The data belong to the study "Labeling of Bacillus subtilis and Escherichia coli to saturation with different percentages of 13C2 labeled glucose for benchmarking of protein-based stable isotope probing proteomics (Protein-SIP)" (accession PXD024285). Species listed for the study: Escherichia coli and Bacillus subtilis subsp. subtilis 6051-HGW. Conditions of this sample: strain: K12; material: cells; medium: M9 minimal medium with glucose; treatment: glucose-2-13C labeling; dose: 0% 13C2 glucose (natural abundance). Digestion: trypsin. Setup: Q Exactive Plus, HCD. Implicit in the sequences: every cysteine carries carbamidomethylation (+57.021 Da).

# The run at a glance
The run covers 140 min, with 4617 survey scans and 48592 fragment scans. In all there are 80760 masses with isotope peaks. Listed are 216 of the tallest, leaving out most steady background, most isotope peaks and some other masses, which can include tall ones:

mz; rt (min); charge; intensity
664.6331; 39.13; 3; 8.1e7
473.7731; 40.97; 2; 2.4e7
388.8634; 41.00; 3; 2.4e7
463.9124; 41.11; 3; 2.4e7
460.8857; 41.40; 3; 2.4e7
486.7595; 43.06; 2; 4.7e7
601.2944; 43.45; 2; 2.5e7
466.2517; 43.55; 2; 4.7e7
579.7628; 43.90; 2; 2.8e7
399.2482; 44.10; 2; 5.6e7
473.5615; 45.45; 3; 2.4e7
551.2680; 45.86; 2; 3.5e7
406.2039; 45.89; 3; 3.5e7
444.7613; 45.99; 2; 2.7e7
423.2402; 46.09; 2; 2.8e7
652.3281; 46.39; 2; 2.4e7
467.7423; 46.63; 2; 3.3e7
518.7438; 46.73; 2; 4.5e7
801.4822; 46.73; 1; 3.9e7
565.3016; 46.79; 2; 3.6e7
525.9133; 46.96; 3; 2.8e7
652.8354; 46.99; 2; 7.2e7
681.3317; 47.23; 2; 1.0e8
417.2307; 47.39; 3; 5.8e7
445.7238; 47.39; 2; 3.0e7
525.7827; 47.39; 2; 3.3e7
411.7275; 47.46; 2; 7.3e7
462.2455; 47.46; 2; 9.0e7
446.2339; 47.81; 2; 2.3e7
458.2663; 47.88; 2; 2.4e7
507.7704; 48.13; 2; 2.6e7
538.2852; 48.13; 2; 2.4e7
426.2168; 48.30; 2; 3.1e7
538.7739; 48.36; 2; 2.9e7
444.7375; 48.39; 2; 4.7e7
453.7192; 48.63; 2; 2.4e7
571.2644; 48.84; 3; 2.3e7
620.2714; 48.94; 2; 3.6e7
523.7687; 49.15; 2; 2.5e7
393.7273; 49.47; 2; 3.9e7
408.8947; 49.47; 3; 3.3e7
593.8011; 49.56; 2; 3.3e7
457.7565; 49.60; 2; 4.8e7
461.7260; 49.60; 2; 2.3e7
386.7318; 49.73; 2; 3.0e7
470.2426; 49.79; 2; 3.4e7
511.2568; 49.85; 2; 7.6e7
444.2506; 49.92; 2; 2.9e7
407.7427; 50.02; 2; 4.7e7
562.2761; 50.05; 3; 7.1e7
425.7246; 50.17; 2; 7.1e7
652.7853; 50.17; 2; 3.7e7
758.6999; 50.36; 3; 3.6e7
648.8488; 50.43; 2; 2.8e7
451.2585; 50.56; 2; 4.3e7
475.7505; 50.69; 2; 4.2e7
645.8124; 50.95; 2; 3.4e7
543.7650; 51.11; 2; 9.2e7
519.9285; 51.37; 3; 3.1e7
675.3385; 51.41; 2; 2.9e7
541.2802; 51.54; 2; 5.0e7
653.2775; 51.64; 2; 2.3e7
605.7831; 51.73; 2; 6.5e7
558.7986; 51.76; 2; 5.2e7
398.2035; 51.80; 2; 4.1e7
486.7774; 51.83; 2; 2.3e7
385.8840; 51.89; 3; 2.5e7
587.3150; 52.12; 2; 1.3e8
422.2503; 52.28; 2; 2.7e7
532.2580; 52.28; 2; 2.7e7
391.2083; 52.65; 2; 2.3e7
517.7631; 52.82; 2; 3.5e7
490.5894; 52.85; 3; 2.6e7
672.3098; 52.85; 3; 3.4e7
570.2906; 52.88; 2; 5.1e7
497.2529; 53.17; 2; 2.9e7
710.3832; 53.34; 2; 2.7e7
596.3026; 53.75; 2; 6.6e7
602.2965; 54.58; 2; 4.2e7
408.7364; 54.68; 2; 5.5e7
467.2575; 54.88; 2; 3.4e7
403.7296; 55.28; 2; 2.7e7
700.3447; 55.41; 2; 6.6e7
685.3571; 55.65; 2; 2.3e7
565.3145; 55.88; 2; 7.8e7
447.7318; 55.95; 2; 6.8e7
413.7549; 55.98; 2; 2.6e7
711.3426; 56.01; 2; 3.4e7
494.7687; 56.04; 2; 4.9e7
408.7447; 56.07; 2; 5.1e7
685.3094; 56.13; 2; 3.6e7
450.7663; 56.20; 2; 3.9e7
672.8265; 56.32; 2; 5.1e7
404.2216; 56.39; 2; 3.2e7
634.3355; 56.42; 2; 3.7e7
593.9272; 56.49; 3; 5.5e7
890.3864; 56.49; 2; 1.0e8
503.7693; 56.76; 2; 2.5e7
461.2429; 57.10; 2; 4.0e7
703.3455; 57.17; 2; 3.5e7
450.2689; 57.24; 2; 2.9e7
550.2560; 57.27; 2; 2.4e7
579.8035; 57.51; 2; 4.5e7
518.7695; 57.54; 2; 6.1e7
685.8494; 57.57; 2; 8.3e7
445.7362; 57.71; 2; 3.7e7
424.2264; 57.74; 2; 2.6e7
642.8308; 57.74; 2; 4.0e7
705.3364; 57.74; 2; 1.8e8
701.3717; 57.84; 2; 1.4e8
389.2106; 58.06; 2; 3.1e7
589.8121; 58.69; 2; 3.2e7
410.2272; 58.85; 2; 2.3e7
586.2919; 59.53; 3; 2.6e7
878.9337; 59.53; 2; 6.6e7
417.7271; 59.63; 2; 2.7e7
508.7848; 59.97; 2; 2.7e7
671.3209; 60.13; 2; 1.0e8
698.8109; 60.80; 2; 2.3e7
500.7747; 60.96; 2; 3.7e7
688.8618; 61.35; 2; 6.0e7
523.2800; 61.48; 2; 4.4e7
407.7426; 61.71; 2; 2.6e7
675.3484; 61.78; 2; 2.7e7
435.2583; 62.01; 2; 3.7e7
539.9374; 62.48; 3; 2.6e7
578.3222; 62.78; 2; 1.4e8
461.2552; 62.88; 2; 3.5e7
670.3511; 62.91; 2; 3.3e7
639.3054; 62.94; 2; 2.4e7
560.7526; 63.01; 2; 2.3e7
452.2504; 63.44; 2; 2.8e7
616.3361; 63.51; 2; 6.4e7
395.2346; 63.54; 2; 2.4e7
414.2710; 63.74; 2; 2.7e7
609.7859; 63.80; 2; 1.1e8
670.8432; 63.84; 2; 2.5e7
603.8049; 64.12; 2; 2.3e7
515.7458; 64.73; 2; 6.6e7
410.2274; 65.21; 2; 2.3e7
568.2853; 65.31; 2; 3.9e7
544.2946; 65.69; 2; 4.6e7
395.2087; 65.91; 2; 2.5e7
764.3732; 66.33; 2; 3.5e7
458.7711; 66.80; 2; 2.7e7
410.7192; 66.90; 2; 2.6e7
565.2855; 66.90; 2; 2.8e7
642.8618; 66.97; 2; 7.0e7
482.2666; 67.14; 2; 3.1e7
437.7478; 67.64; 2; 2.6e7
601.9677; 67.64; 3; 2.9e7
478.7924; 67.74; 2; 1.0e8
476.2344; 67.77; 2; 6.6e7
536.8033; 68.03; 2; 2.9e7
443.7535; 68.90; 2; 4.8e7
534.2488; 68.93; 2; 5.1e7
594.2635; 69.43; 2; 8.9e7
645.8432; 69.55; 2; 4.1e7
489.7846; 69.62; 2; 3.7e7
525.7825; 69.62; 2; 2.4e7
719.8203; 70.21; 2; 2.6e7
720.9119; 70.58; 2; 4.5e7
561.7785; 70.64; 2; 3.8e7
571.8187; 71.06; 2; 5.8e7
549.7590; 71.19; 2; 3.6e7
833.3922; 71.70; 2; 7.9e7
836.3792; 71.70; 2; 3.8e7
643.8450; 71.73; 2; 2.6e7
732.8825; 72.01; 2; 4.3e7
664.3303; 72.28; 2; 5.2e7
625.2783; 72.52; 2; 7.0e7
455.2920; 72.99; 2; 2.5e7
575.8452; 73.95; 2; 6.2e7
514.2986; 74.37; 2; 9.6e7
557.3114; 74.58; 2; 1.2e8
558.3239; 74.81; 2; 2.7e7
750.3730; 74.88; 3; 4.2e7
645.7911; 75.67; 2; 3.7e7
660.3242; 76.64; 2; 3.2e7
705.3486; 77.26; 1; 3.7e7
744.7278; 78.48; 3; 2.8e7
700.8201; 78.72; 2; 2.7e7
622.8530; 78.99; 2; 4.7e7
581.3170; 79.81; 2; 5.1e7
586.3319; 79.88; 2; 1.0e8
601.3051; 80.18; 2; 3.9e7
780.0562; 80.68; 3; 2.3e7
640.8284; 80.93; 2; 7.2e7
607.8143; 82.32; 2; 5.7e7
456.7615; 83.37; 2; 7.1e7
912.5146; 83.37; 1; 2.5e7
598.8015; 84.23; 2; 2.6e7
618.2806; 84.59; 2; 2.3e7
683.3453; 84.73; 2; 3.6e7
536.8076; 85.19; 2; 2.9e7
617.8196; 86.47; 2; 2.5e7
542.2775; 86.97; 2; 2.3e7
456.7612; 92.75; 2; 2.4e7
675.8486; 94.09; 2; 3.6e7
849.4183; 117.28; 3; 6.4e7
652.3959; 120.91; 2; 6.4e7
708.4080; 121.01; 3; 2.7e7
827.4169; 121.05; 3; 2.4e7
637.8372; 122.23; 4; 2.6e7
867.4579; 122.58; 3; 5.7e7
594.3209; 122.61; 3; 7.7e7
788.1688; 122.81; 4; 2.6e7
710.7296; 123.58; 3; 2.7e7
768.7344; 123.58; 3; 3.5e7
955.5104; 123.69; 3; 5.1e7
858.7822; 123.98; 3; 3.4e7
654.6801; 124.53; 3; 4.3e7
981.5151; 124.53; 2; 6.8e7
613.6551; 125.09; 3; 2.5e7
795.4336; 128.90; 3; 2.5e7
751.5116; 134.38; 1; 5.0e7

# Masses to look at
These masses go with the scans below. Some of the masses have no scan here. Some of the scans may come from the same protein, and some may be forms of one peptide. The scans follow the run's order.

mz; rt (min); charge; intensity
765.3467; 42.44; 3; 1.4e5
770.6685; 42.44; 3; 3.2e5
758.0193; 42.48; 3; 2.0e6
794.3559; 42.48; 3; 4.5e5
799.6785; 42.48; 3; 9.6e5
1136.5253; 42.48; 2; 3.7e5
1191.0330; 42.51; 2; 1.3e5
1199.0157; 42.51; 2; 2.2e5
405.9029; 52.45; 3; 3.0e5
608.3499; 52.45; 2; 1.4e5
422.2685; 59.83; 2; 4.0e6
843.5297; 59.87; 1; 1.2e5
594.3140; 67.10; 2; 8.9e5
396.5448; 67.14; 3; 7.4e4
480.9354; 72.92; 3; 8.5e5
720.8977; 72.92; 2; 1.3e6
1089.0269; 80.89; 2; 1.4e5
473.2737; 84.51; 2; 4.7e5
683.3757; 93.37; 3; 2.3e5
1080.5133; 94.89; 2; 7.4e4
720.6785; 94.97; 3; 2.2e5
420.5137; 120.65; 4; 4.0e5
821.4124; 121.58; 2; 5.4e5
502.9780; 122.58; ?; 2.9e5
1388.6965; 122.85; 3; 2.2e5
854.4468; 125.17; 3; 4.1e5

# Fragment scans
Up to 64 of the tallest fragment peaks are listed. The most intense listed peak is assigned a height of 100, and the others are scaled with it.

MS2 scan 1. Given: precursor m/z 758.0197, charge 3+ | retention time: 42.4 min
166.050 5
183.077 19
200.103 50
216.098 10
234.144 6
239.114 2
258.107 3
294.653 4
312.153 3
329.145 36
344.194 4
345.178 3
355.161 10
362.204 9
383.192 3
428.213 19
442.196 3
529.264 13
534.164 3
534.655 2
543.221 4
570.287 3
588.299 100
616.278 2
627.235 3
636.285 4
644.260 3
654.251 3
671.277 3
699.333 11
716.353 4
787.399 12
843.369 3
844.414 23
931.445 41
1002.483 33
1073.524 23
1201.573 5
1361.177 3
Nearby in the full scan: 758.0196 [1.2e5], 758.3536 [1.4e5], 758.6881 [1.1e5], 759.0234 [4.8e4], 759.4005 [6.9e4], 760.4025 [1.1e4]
Shortlist:
1. AQEVTADNNQQAASGAQPEQSK, firm, 99%
Labelled peaks: 183.077 (b_2-NH3), 200.103 (b_2), 216.098 (int(QS)), 234.144 (y_2), 258.107 (int(QE)), 294.653 (y_5++), 329.145 (b_3), 344.194 (y_3-H2O), 345.178 (y_3-NH3), 355.161 (int(QPE)), 362.204 (y_3), 428.213 (b_4), 442.196 (int(PEQS)), 529.264 (b_5), 570.287 (y_5-H2O), 588.299 (y_5), 699.333 (y_6-NH3), 716.353 (y_6), 787.399 (y_7), 844.414 (y_8), 931.445 (y_9), 1002.483 (y_10), 1073.524 (y_11), 1201.573 (y_12)

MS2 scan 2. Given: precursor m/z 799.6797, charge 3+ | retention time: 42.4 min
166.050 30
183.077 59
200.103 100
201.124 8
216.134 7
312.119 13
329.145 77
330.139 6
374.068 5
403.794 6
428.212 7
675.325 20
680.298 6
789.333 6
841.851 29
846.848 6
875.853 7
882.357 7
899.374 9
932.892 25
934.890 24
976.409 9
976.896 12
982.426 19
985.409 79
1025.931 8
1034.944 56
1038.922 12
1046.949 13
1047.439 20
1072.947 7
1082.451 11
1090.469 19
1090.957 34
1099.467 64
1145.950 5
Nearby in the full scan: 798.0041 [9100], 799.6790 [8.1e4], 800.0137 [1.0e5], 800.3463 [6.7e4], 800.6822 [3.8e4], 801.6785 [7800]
Shortlist:
1. AQEVTADNNQQAASGAQPEQSKS plus a calcium ion in place of two protons (+37.947 Da), site not determined, tentative, 40%
Labelled peaks: 183.077 (b_2-NH3), 200.103 (b_2), 201.124 (int(VT)), 216.134 (y_2-H2O), 312.119 (b_3-NH3), 329.145 (b_3), 428.212 (b_4), 841.851 (y_16++), 899.374 (y_17++), 934.890 (y_18++), 976.409 (y_19-H2O++), 976.896 (y_19-NH3++), 985.409 (y_19++), 1025.931 (y_20-H2O++), 1034.944 (y_20++), 1090.469 (y_21-H2O++), 1090.957 (y_21-NH3++), 1099.467 (y_21++)

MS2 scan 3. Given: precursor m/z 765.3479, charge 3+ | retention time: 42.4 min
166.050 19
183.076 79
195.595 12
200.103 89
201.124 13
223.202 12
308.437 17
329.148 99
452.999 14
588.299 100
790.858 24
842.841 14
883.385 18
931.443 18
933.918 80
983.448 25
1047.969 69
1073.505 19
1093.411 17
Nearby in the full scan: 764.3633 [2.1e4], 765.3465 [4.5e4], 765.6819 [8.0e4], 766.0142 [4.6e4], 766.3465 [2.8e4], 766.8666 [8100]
Shortlist:
1. AQEVTADNNQQAASGAQPEQSK with a sodium ion in place of a proton (+21.982 Da); the site is not settled, tentative, 40%
Labelled peaks: 183.076 (b_2-NH3), 200.103 (b_2), 201.124 (int(VT)), 329.148 (b_3), 588.299 (y_5), 883.385 (y_17++), 931.443 (y_9), 933.918 (y_18++), 983.448 (y_19++), 1047.969 (y_20++), 1073.505 (y_11)

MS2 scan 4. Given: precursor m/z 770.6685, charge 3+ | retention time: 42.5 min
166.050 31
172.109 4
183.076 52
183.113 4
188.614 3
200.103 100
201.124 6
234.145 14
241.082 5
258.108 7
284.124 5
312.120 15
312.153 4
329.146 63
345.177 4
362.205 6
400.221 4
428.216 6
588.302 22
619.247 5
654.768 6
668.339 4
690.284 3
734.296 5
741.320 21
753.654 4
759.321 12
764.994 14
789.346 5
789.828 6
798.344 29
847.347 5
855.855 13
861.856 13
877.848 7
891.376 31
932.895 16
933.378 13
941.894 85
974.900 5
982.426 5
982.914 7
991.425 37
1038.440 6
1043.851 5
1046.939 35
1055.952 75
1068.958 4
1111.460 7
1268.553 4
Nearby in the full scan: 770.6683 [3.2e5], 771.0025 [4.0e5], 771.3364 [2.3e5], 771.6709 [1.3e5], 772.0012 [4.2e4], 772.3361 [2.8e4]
Shortlist: unknown

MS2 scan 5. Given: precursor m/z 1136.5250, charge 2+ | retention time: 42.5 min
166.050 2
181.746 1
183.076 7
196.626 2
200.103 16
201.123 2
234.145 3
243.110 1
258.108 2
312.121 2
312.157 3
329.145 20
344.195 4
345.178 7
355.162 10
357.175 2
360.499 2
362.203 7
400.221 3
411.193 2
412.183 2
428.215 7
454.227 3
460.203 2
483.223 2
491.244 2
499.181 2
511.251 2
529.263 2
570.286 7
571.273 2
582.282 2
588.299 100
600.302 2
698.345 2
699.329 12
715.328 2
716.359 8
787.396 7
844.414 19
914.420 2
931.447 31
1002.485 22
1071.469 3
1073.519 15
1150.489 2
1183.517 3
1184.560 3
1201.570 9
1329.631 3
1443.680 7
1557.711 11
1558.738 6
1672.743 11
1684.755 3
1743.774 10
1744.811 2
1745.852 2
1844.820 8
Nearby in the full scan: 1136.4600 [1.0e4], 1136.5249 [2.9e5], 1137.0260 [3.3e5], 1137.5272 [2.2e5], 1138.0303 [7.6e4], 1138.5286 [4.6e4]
Same neutral mass as scan 1, in a different charge state and at about the same time. Recurring here: that scan's y_5, y_6, y_7, y_8, y_9, y_10, y_11 and y_12.
Shortlist:
1. AQEVTADNNQQAASGAQPEQSK, firm, 99%
Labelled peaks: 183.076 (b_2-NH3), 200.103 (b_2), 201.123 (int(VT)), 234.145 (y_2), 243.110 (int(NQ)), 258.108 (int(QE)), 312.121 (b_3-NH3), 329.145 (b_3), 344.195 (y_3-H2O), 345.178 (y_3-NH3), 355.162 (int(QPE)), 357.175 (int(QEV)), 362.203 (y_3), 400.221 (a_4), 411.193 (b_4-NH3), 428.215 (b_4), 483.223 (int(QPEQ)), 491.244 (y_4), 511.251 (b_5-H2O), 529.263 (b_5), 570.286 (y_5-H2O), 571.273 (y_5-NH3), 582.282 (b_6-H2O), 588.299 (y_5), 600.302 (b_6), 698.345 (y_6-H2O), 699.329 (y_6-NH3), 715.328 (b_7), 716.359 (y_6), 787.396 (y_7), 844.414 (y_8), 914.420 (y_9-NH3), 931.447 (y_9), 1002.485 (y_10), 1071.469 (b_10), 1073.519 (y_11), 1184.560 (y_12-NH3), 1201.570 (y_12), 1329.631 (y_13), 1443.680 (y_14), 1557.711 (y_15), 1672.743 (y_16), 1684.755 (b_17), 1743.774 (y_17), 1844.820 (y_18)

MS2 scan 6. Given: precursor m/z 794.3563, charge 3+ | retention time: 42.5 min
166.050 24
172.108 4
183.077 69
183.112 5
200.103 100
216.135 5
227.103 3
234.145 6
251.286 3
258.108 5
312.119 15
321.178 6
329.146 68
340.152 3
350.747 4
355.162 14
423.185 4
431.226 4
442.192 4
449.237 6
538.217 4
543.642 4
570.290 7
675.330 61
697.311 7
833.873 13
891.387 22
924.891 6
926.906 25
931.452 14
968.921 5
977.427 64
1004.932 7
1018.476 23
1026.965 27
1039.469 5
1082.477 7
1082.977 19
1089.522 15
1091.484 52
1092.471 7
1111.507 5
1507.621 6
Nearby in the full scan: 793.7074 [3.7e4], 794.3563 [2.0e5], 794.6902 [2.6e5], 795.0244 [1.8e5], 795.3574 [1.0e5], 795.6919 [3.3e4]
Shortlist:
1. AQEVTADNNQQAASGAQPEQSKS with a sodium ion in place of a proton (+21.982 Da); the site is not settled, good, 90%
Labelled peaks: 172.108 (a_2), 183.077 (b_2-NH3), 200.103 (b_2), 216.135 (y_2-H2O), 227.103 (int(PE)), 234.145 (y_2), 258.108 (int(QE)), 312.119 (b_3-NH3), 321.178 (y_3), 329.146 (b_3), 355.162 (int(QPE)), 431.226 (y_4-H2O), 442.192 (int(PEQS)), 449.237 (y_4), 570.290 (int(PEQSK)), 675.330 (y_6), 891.387 (y_17++), 926.906 (y_18++), 931.452 (y_9), 968.921 (y_19-NH3++), 977.427 (y_19++), 1018.476 (y_10), 1026.965 (y_20++), 1082.477 (y_21-H2O++), 1082.977 (y_21-NH3++), 1089.522 (y_11), 1091.484 (y_21++)

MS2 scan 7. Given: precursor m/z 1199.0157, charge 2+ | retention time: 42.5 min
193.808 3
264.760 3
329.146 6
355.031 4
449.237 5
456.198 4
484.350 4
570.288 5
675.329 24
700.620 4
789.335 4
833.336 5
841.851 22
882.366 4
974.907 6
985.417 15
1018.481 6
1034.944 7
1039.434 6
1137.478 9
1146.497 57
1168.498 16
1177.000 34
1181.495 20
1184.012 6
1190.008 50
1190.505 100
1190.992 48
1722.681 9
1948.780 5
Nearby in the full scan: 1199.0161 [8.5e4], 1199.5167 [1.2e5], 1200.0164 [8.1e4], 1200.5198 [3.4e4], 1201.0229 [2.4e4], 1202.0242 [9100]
Shortlist:
1. AQEVTADNNQQAASGAQPEQSKS + a calcium ion in place of two protons (+37.947 Da) (site open), tentative, 40%
Labelled peaks: 329.146 (b_3), 449.237 (y_4), 570.288 (int(PEQSK)), 675.329 (y_6), 985.417 (y_19++), 1018.481 (y_10), 1034.944 (y_20++), 1137.478 (b_22-H2O++), 1146.497 (b_22++), 1190.008 (parent-H2O++), 1190.505 (parent-NH3++), 1722.681 (b_17), 1948.780 (b_19)

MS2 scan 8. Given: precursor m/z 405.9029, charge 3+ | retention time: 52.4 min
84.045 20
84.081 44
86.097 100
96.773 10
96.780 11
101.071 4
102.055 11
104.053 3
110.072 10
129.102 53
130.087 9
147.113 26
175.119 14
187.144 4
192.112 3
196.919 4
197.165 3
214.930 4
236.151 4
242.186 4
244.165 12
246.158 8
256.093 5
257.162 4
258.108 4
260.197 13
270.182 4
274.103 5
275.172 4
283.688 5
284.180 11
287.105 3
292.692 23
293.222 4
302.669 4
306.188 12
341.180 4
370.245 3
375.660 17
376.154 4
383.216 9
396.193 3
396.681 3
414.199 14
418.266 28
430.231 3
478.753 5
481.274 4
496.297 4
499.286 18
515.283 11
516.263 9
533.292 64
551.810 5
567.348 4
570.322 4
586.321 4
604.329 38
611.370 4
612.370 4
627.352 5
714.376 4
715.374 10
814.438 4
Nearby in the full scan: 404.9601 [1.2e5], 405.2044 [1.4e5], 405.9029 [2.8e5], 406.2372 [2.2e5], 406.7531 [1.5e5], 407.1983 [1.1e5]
Shortlist:
1. LKQELAN(+0.98)GTLK, firm, 99%
Labelled peaks: 84.045 (imm. E-H2O), 84.081 (imm. K-NH3), 86.097 (imm. L/I), 101.071 (imm. Q), 102.055 (imm. E), 129.102 (y_1-H2O), 130.087 (y_1-NH3), 147.113 (y_1), 242.186 (b_2), 256.093 (int(N(+0.98)GT-H2O)), 257.162 (int(KQ)), 258.108 (int(QE)), 260.197 (y_2), 274.103 (int(N(+0.98)GT)), 302.669 (y_6++), 370.245 (b_3), 418.266 (y_4), 478.753 (b_9++), 481.274 (b_4-H2O), 499.286 (b_4), 515.283 (y_5-H2O), 516.263 (y_5-NH3), 533.292 (y_5), 551.810 (y_10++), 586.321 (y_6-H2O), 604.329 (y_6), 612.370 (b_5)

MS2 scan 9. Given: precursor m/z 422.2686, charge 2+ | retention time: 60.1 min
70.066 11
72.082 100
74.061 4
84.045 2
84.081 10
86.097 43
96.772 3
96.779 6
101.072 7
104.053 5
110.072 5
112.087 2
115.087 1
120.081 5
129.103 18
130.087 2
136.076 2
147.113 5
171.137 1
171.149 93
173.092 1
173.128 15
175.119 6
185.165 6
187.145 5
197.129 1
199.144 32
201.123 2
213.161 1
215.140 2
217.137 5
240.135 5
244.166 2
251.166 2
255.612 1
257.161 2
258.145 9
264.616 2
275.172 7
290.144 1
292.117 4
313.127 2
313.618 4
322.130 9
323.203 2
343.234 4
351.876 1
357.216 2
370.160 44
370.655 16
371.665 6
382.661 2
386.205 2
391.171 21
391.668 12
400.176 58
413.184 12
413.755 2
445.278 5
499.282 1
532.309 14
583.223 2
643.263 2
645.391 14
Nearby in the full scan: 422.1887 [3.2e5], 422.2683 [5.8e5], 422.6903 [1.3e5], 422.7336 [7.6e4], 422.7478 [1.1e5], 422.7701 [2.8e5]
Shortlist:
1. VVISGLQK, firm, 99%
Labelled peaks: 72.082 (imm. V), 84.045 (imm. Q-NH3), 84.081 (imm. K-NH3), 86.097 (imm. L/I), 101.072 (imm. Q), 129.103 (y_1-H2O), 130.087 (y_1-NH3), 147.113 (y_1), 171.149 (a_2), 173.128 (int(IS-CO)), 185.165 (int(VI-CO)), 199.144 (b_2), 201.123 (int(IS)), 213.161 (int(VI)), 257.161 (y_2-H2O), 258.145 (y_2-NH3), 275.172 (y_2), 323.203 (y_6++), 357.216 (int(VISG)), 386.205 (int(SGLQ)), 413.755 (parent-NH3++), 445.278 (y_4), 532.309 (y_5), 645.391 (y_6)

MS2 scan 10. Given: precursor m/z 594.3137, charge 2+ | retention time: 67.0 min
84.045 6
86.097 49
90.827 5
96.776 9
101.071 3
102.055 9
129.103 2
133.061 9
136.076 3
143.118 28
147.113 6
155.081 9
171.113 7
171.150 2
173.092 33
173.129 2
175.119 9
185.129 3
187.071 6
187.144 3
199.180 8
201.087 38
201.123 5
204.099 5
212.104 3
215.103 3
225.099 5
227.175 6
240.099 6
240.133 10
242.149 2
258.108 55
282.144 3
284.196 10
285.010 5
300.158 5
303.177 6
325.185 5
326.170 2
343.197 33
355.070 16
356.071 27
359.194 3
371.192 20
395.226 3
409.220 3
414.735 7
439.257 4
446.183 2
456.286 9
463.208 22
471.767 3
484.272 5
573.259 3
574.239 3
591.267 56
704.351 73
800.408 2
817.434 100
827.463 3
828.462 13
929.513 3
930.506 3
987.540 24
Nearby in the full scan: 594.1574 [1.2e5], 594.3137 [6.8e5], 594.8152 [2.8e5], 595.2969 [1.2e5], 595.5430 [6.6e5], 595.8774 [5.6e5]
Shortlist:
1. AEGILLQCQR, firm, 99%
Labelled peaks: 84.045 (imm. E-H2O), 86.097 (imm. L/I), 101.071 (imm. Q), 102.055 (imm. E), 143.118 (int(GI-CO)), 171.113 (int(GI)), 173.092 (a_2), 175.119 (y_1), 187.071 (int(EG)), 199.180 (int(IL-CO)), 201.087 (b_2), 227.175 (int(IL)), 240.099 (b_3-H2O), 242.149 (int(LQ)), 258.108 (b_3), 282.144 (int(EGI-H2O)), 284.196 (int(GIL)), 300.158 (int(EGI)), 303.177 (y_2), 343.197 (a_4), 371.192 (b_4), 409.220 (y_6++), 446.183 (y_3-NH3), 463.208 (y_3), 484.272 (b_5), 573.259 (y_4-H2O), 574.239 (y_4-NH3), 591.267 (y_4), 704.351 (y_5), 800.408 (y_6-NH3), 817.434 (y_6), 987.540 (y_8)

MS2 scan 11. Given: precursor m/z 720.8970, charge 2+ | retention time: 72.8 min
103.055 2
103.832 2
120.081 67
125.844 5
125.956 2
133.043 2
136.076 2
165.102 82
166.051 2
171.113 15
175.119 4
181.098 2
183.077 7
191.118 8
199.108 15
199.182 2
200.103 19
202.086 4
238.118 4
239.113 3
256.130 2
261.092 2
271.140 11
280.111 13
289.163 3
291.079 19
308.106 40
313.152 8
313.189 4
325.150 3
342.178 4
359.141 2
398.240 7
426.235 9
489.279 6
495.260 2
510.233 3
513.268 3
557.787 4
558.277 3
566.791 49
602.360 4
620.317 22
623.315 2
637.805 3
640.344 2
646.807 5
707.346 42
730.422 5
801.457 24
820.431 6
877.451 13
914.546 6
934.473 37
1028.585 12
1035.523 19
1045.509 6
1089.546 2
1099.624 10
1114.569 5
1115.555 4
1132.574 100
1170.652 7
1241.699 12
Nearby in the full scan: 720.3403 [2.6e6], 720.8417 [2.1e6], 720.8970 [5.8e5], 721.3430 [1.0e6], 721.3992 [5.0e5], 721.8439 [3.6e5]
Shortlist:
1. AQAAANIAQLTVNR, firm, 99%
Labelled peaks: 175.119 (y_1), 183.077 (b_2-NH3), 200.103 (b_2), 271.140 (b_3), 289.163 (y_2), 325.150 (b_4-NH3), 342.178 (b_4), 489.279 (y_4), 510.233 (b_6-NH3), 602.360 (y_5), 623.315 (b_7-NH3), 640.344 (b_7), 730.422 (y_6), 801.457 (y_7), 914.546 (y_8), 1028.585 (y_9), 1099.624 (y_10), 1170.652 (y_11), 1241.699 (y_12)
Apparently also in the isolation window: FCPTGGISPANYR (2+), giving 308.106 (b_2), 620.317 (y_5), 707.346 (y_6), 820.431 (y_7), 877.451 (y_8), 934.473 (y_9), 1035.523 (y_10), 1132.574 (y_11)

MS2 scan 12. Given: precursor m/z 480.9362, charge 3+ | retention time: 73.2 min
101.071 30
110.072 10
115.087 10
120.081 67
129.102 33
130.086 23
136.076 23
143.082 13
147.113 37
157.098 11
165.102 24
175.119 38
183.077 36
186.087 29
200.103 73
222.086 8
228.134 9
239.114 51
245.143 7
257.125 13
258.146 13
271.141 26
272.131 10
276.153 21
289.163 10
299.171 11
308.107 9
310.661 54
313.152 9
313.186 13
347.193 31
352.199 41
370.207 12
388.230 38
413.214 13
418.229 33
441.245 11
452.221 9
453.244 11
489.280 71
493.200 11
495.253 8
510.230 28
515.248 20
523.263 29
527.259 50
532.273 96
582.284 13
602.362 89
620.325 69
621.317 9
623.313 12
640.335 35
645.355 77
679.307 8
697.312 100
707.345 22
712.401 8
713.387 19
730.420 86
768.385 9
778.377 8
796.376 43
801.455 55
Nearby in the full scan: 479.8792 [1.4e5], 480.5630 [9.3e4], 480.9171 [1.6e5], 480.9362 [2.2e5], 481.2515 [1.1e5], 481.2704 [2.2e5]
Same neutral mass as scan 11, in a different charge state and at about the same time. The peaks in common include that scan's b_3, b_7, y_1, y_2, y_4, y_5, y_6 and y_7.
Shortlist:
1. AQAAANIAQLTVNR, firm, 99%
Labelled peaks: 101.071 (imm. Q), 175.119 (y_1), 183.077 (b_2-NH3), 200.103 (b_2), 245.143 (y_4++), 257.125 (int(AAN)), 271.141 (b_3), 289.163 (y_2), 299.171 (int(ANI)), 313.186 (int(IAQ)), 370.207 (int(AANI)), 388.230 (y_3), 413.214 (b_5), 489.280 (y_4), 510.230 (b_6-NH3), 527.259 (b_6), 602.362 (y_5), 623.313 (b_7-NH3), 640.335 (b_7), 713.387 (y_6-NH3), 730.420 (y_6), 801.455 (y_7)
Apparently also in the isolation window: THLTEDVINAAEK (3+), giving 147.113 (y_1), 239.114 (b_2), 276.153 (y_2), 347.193 (y_3), 352.199 (b_3), 418.229 (y_4), 453.244 (b_4), 532.273 (y_5), 582.284 (b_5), 645.355 (y_6), 697.312 (b_6)

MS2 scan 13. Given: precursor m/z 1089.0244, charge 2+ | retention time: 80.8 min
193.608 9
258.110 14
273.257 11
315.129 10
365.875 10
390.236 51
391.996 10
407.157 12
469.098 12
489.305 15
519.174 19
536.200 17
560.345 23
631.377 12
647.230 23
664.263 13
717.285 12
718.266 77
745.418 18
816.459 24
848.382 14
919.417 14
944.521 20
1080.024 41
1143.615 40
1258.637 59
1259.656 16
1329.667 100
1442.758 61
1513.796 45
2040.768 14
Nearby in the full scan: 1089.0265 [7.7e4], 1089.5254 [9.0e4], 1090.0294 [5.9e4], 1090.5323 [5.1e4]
Shortlist:
1. QEYDQALADAQQANAAVTAAK, firm, 99%
Labelled peaks: 258.110 (b_2), 315.129 (int(DQA)), 390.236 (y_4), 407.157 (int(YDQ)), 489.305 (y_5), 519.174 (b_4-NH3), 536.200 (b_4), 560.345 (y_6), 631.377 (y_7), 647.230 (b_5-NH3), 664.263 (b_5), 717.285 (b_6-H2O), 718.266 (b_6-NH3), 745.418 (y_8), 816.459 (y_9), 848.382 (b_7), 919.417 (b_8), 944.521 (y_10), 1080.024 (parent-H2O++), 1143.615 (y_12), 1258.637 (y_13), 1329.667 (y_14), 1442.758 (y_15), 1513.796 (y_16)

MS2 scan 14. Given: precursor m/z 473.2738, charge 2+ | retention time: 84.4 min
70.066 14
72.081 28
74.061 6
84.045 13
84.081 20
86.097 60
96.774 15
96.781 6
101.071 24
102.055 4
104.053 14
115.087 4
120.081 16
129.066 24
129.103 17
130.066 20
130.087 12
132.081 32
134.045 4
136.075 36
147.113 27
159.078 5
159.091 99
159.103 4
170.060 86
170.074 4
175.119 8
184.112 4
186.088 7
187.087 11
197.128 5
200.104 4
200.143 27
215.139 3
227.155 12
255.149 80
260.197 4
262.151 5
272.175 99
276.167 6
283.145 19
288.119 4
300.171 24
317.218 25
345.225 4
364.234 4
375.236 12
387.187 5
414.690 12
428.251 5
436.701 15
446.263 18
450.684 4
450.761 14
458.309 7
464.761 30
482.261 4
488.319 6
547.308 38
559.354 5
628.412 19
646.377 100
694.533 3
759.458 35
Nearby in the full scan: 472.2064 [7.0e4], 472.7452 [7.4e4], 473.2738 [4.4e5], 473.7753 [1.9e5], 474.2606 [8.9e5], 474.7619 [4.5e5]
Shortlist:
1. WLVTEGLK, firm, 99%
Labelled peaks: 72.081 (imm. V), 74.061 (imm. T), 84.045 (imm. E-H2O), 84.081 (imm. K-NH3), 86.097 (imm. L/I), 102.055 (imm. E), 129.103 (y_1-H2O), 130.087 (y_1-NH3), 147.113 (y_1), 159.091 (imm. W), 260.197 (y_2), 272.175 (a_2), 288.119 (int(TEG)), 300.171 (b_2), 317.218 (y_3), 387.187 (int(VTEG)), 428.251 (y_4-H2O), 446.263 (y_4), 464.761 (parent-NH3++), 547.308 (y_5), 646.377 (y_6), 759.458 (y_7)

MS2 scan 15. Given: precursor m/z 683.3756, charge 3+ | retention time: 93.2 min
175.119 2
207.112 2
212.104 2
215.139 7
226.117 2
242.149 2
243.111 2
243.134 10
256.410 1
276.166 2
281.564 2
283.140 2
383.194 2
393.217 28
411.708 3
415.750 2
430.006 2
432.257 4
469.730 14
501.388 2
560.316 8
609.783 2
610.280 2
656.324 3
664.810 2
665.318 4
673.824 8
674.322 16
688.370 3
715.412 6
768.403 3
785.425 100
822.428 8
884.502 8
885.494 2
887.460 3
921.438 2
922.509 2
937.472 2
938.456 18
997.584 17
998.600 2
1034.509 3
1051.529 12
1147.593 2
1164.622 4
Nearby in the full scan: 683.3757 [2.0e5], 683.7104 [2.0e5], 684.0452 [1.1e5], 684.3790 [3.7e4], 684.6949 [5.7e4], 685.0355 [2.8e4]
Shortlist:
1. LEEGLNPNAILVPQQGVTR, firm, 99%
Labelled peaks: 175.119 (y_1), 212.104 (int(NP)), 215.139 (a_2), 226.117 (int(PQ)), 243.134 (b_2), 276.166 (y_2), 283.140 (int(PNA)), 393.217 (y_7++), 432.257 (y_4), 560.316 (y_5), 656.324 (b_6), 688.370 (y_6), 768.403 (y_7-NH3), 785.425 (y_7), 884.502 (y_8), 921.438 (b_9-NH3), 938.456 (b_9), 997.584 (y_9), 1034.509 (b_10-NH3), 1051.529 (b_10), 1147.593 (b_11-NH3), 1164.622 (b_11)

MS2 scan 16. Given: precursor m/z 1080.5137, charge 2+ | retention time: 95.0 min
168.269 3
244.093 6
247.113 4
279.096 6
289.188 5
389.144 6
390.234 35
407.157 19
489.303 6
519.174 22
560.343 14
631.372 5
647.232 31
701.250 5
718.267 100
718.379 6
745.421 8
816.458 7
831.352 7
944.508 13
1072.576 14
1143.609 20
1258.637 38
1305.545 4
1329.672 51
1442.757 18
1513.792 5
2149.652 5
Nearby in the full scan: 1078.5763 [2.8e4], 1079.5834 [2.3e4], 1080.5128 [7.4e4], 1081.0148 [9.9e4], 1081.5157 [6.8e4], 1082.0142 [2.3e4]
Relative to scan 13, the neutral mass is about 17.02 Da lighter. The peaks in common include scan 13's y_8, y_9, y_10, y_12, y_13, y_14, y_15 and y_16. Shifted by that mass: scan 13's b_4 to 519.174, b_5 to 647.232, b_7 to 831.352.
Shortlist:
1. (-17.03)-QEYDQALADAQQANAAVTAAK, firm, 99%
Labelled peaks: 244.093 (int(DQ)), 279.096 (int(YD)), 289.188 (y_3), 390.234 (y_4), 407.157 (int(YDQ)), 489.303 (y_5), 519.174 (b_4), 560.343 (y_6), 631.372 (y_7), 647.232 (b_5), 718.267 (b_6), 745.421 (y_8), 816.458 (y_9), 831.352 (b_7), 944.508 (y_10), 1072.576 (y_11), 1143.609 (y_12), 1258.637 (y_13), 1329.672 (y_14), 1442.757 (y_15), 1513.792 (y_16)

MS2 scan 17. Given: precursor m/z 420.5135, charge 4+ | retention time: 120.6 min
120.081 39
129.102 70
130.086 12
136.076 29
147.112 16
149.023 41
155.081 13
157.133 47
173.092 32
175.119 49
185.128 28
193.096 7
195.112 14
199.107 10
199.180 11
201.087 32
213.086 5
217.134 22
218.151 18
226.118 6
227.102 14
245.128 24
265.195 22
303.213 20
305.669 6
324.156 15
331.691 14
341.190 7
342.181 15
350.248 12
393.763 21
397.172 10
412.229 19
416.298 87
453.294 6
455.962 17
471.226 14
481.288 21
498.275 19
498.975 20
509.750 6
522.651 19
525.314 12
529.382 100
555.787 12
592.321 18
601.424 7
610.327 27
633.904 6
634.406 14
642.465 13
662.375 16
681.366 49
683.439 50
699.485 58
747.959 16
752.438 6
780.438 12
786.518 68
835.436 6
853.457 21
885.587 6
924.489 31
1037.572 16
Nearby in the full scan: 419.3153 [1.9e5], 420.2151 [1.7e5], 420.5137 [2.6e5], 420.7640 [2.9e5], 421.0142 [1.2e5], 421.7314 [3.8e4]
Shortlist:
1. IAEVRPQVSGIILKR, firm, 99%
Labelled peaks: 157.133 (a_2), 173.092 (int(AE-CO)), 175.119 (y_1), 185.128 (b_2), 201.087 (int(AE)), 226.118 (int(PQ)), 265.195 (y_4++), 303.213 (y_2), 350.248 (y_6++), 393.763 (y_7++), 416.298 (y_3), 455.962 (y_12+++), 481.288 (int(VRPQ)), 498.975 (y_13+++), 522.651 (y_14+++), 529.382 (y_4), 633.904 (y_11++), 642.465 (y_5), 683.439 (y_12++), 699.485 (y_6), 747.959 (y_13++), 786.518 (y_7), 885.587 (y_8), 1037.572 (b_10)

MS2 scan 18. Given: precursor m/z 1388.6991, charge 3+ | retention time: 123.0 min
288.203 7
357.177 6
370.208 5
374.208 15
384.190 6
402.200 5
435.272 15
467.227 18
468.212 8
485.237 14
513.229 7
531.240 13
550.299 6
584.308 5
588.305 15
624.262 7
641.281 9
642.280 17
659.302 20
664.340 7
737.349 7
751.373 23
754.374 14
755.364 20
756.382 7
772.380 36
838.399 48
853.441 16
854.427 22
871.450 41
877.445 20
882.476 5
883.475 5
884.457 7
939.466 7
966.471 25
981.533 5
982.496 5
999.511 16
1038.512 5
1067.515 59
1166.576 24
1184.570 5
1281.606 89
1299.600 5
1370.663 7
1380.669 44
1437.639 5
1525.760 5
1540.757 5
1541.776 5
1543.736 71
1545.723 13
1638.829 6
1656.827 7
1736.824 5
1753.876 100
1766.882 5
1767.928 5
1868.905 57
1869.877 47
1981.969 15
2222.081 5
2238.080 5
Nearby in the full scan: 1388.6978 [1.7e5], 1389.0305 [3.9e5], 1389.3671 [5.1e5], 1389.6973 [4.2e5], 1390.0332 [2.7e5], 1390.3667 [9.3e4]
Shortlist:
1. SNVTEGALVQN(+0.98)GQATALATVQQLDPIYVDVTQSSNDFLR, fair, 75%
2. SNVTEGALVQNGQATALATVQQLDPIYVDVTQSSNDFLR via the M+1 peak, speculative, 10%
The 1 Da shift has two readings: isotope or deamidation.
Labelled peaks for the leading candidate: 288.203 (y_2), 357.177 (int(QLD)), 370.208 (int(QQL)), 374.208 (int(PIY)), 384.190 (b_4-H2O), 402.200 (b_4), 435.272 (y_3), 485.237 (int(QQLD)), 513.229 (b_5-H2O), 531.240 (b_5), 550.299 (y_4), 588.305 (int(PIYVD)), 641.281 (b_7-H2O), 642.280 (b_7-NH3), 659.302 (b_7), 664.340 (y_5), 751.373 (y_6), 754.374 (b_8-H2O), 755.364 (b_8-NH3), 772.380 (b_8), 838.399 (y_7), 853.441 (b_9-H2O), 854.427 (b_9-NH3), 871.450 (b_9), 877.445 (y_15++), 966.471 (y_8), 982.496 (b_10-NH3), 999.511 (b_10), 1067.515 (y_9), 1166.576 (y_10), 1281.606 (y_11), 1299.600 (b_13), 1370.663 (b_14), 1380.669 (y_12), 1525.760 (y_28++), 1543.736 (y_13), 1656.827 (y_14), 1736.824 (y_15-NH3), 1753.876 (y_15), 1868.905 (y_16), 1981.969 (y_17), 2238.080 (y_19)

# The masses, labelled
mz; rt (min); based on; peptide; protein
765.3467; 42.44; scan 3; AQEVTADNNQQAASGAQPEQSK and a sodium ion in place of a proton (+21.982 Da), position not fixed by the fragments (only a guess); acrA, if the peptide is right
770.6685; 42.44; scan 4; unknown; -
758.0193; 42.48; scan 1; AQEVTADNNQQAASGAQPEQSK; acrA
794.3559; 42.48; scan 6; AQEVTADNNQQAASGAQPEQSKS and a sodium ion in place of a proton (+21.982 Da), position not fixed by the fragments; acrA
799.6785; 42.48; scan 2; AQEVTADNNQQAASGAQPEQSKS with a calcium ion in place of two protons (+37.947 Da) (unlocalised) (only a guess); acrA, if the peptide is right
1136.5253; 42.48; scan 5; AQEVTADNNQQAASGAQPEQSK; acrA
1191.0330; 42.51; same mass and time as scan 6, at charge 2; AQEVTADNNQQAASGAQPEQSKS and a sodium ion in place of a proton (+21.982 Da), position not fixed by the fragments; acrA
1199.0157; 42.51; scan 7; AQEVTADNNQQAASGAQPEQSKS plus a calcium ion in place of two protons (+37.947 Da), site not determined (only a guess); acrA, if the peptide is right
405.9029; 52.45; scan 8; LKQELAN(+0.98)GTLK; acrA
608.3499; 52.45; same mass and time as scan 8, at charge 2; LKQELAN(+0.98)GTLK; acrA
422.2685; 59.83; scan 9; VVISGLQK; acrA
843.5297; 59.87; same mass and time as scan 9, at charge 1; VVISGLQK; acrA
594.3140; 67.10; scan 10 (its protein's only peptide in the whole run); AEGILLQCQR; ynjH (rests on one peptide)
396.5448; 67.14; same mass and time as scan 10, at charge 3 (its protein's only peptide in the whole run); AEGILLQCQR; ynjH (rests on one peptide)
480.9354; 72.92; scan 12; AQAAANIAQLTVNR; acrA
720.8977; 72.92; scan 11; AQAAANIAQLTVNR; acrA
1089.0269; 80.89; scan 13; QEYDQALADAQQANAAVTAAK; acrA
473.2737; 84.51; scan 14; WLVTEGLK; acrA
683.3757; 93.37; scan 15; LEEGLNPNAILVPQQGVTR; acrA
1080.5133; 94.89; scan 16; (-17.03)-QEYDQALADAQQANAAVTAAK; acrA
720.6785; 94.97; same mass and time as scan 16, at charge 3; (-17.03)-QEYDQALADAQQANAAVTAAK; acrA
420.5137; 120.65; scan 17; IAEVRPQVSGIILKR; acrA
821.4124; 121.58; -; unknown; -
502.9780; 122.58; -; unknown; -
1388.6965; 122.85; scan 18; SNVTEGALVQN(+0.98)GQATALATVQQLDPIYVDVTQSSNDFLR (uncertain); acrA
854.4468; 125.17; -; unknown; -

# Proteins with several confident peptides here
- Scans 1, 5, 6, 8, 9, 11, 12, 13, 14, 15, 16, 17 and 18: 10 peptides of Multidrug efflux pump subunit AcrA (acrA, P0AE07). These scans cover residues 65-79, 115-128, 141-161, 187-236, 297-315, 347-354, 359-366 and 375-397 of its 397 residues. Scans 2, 3 and 7 may belong here too.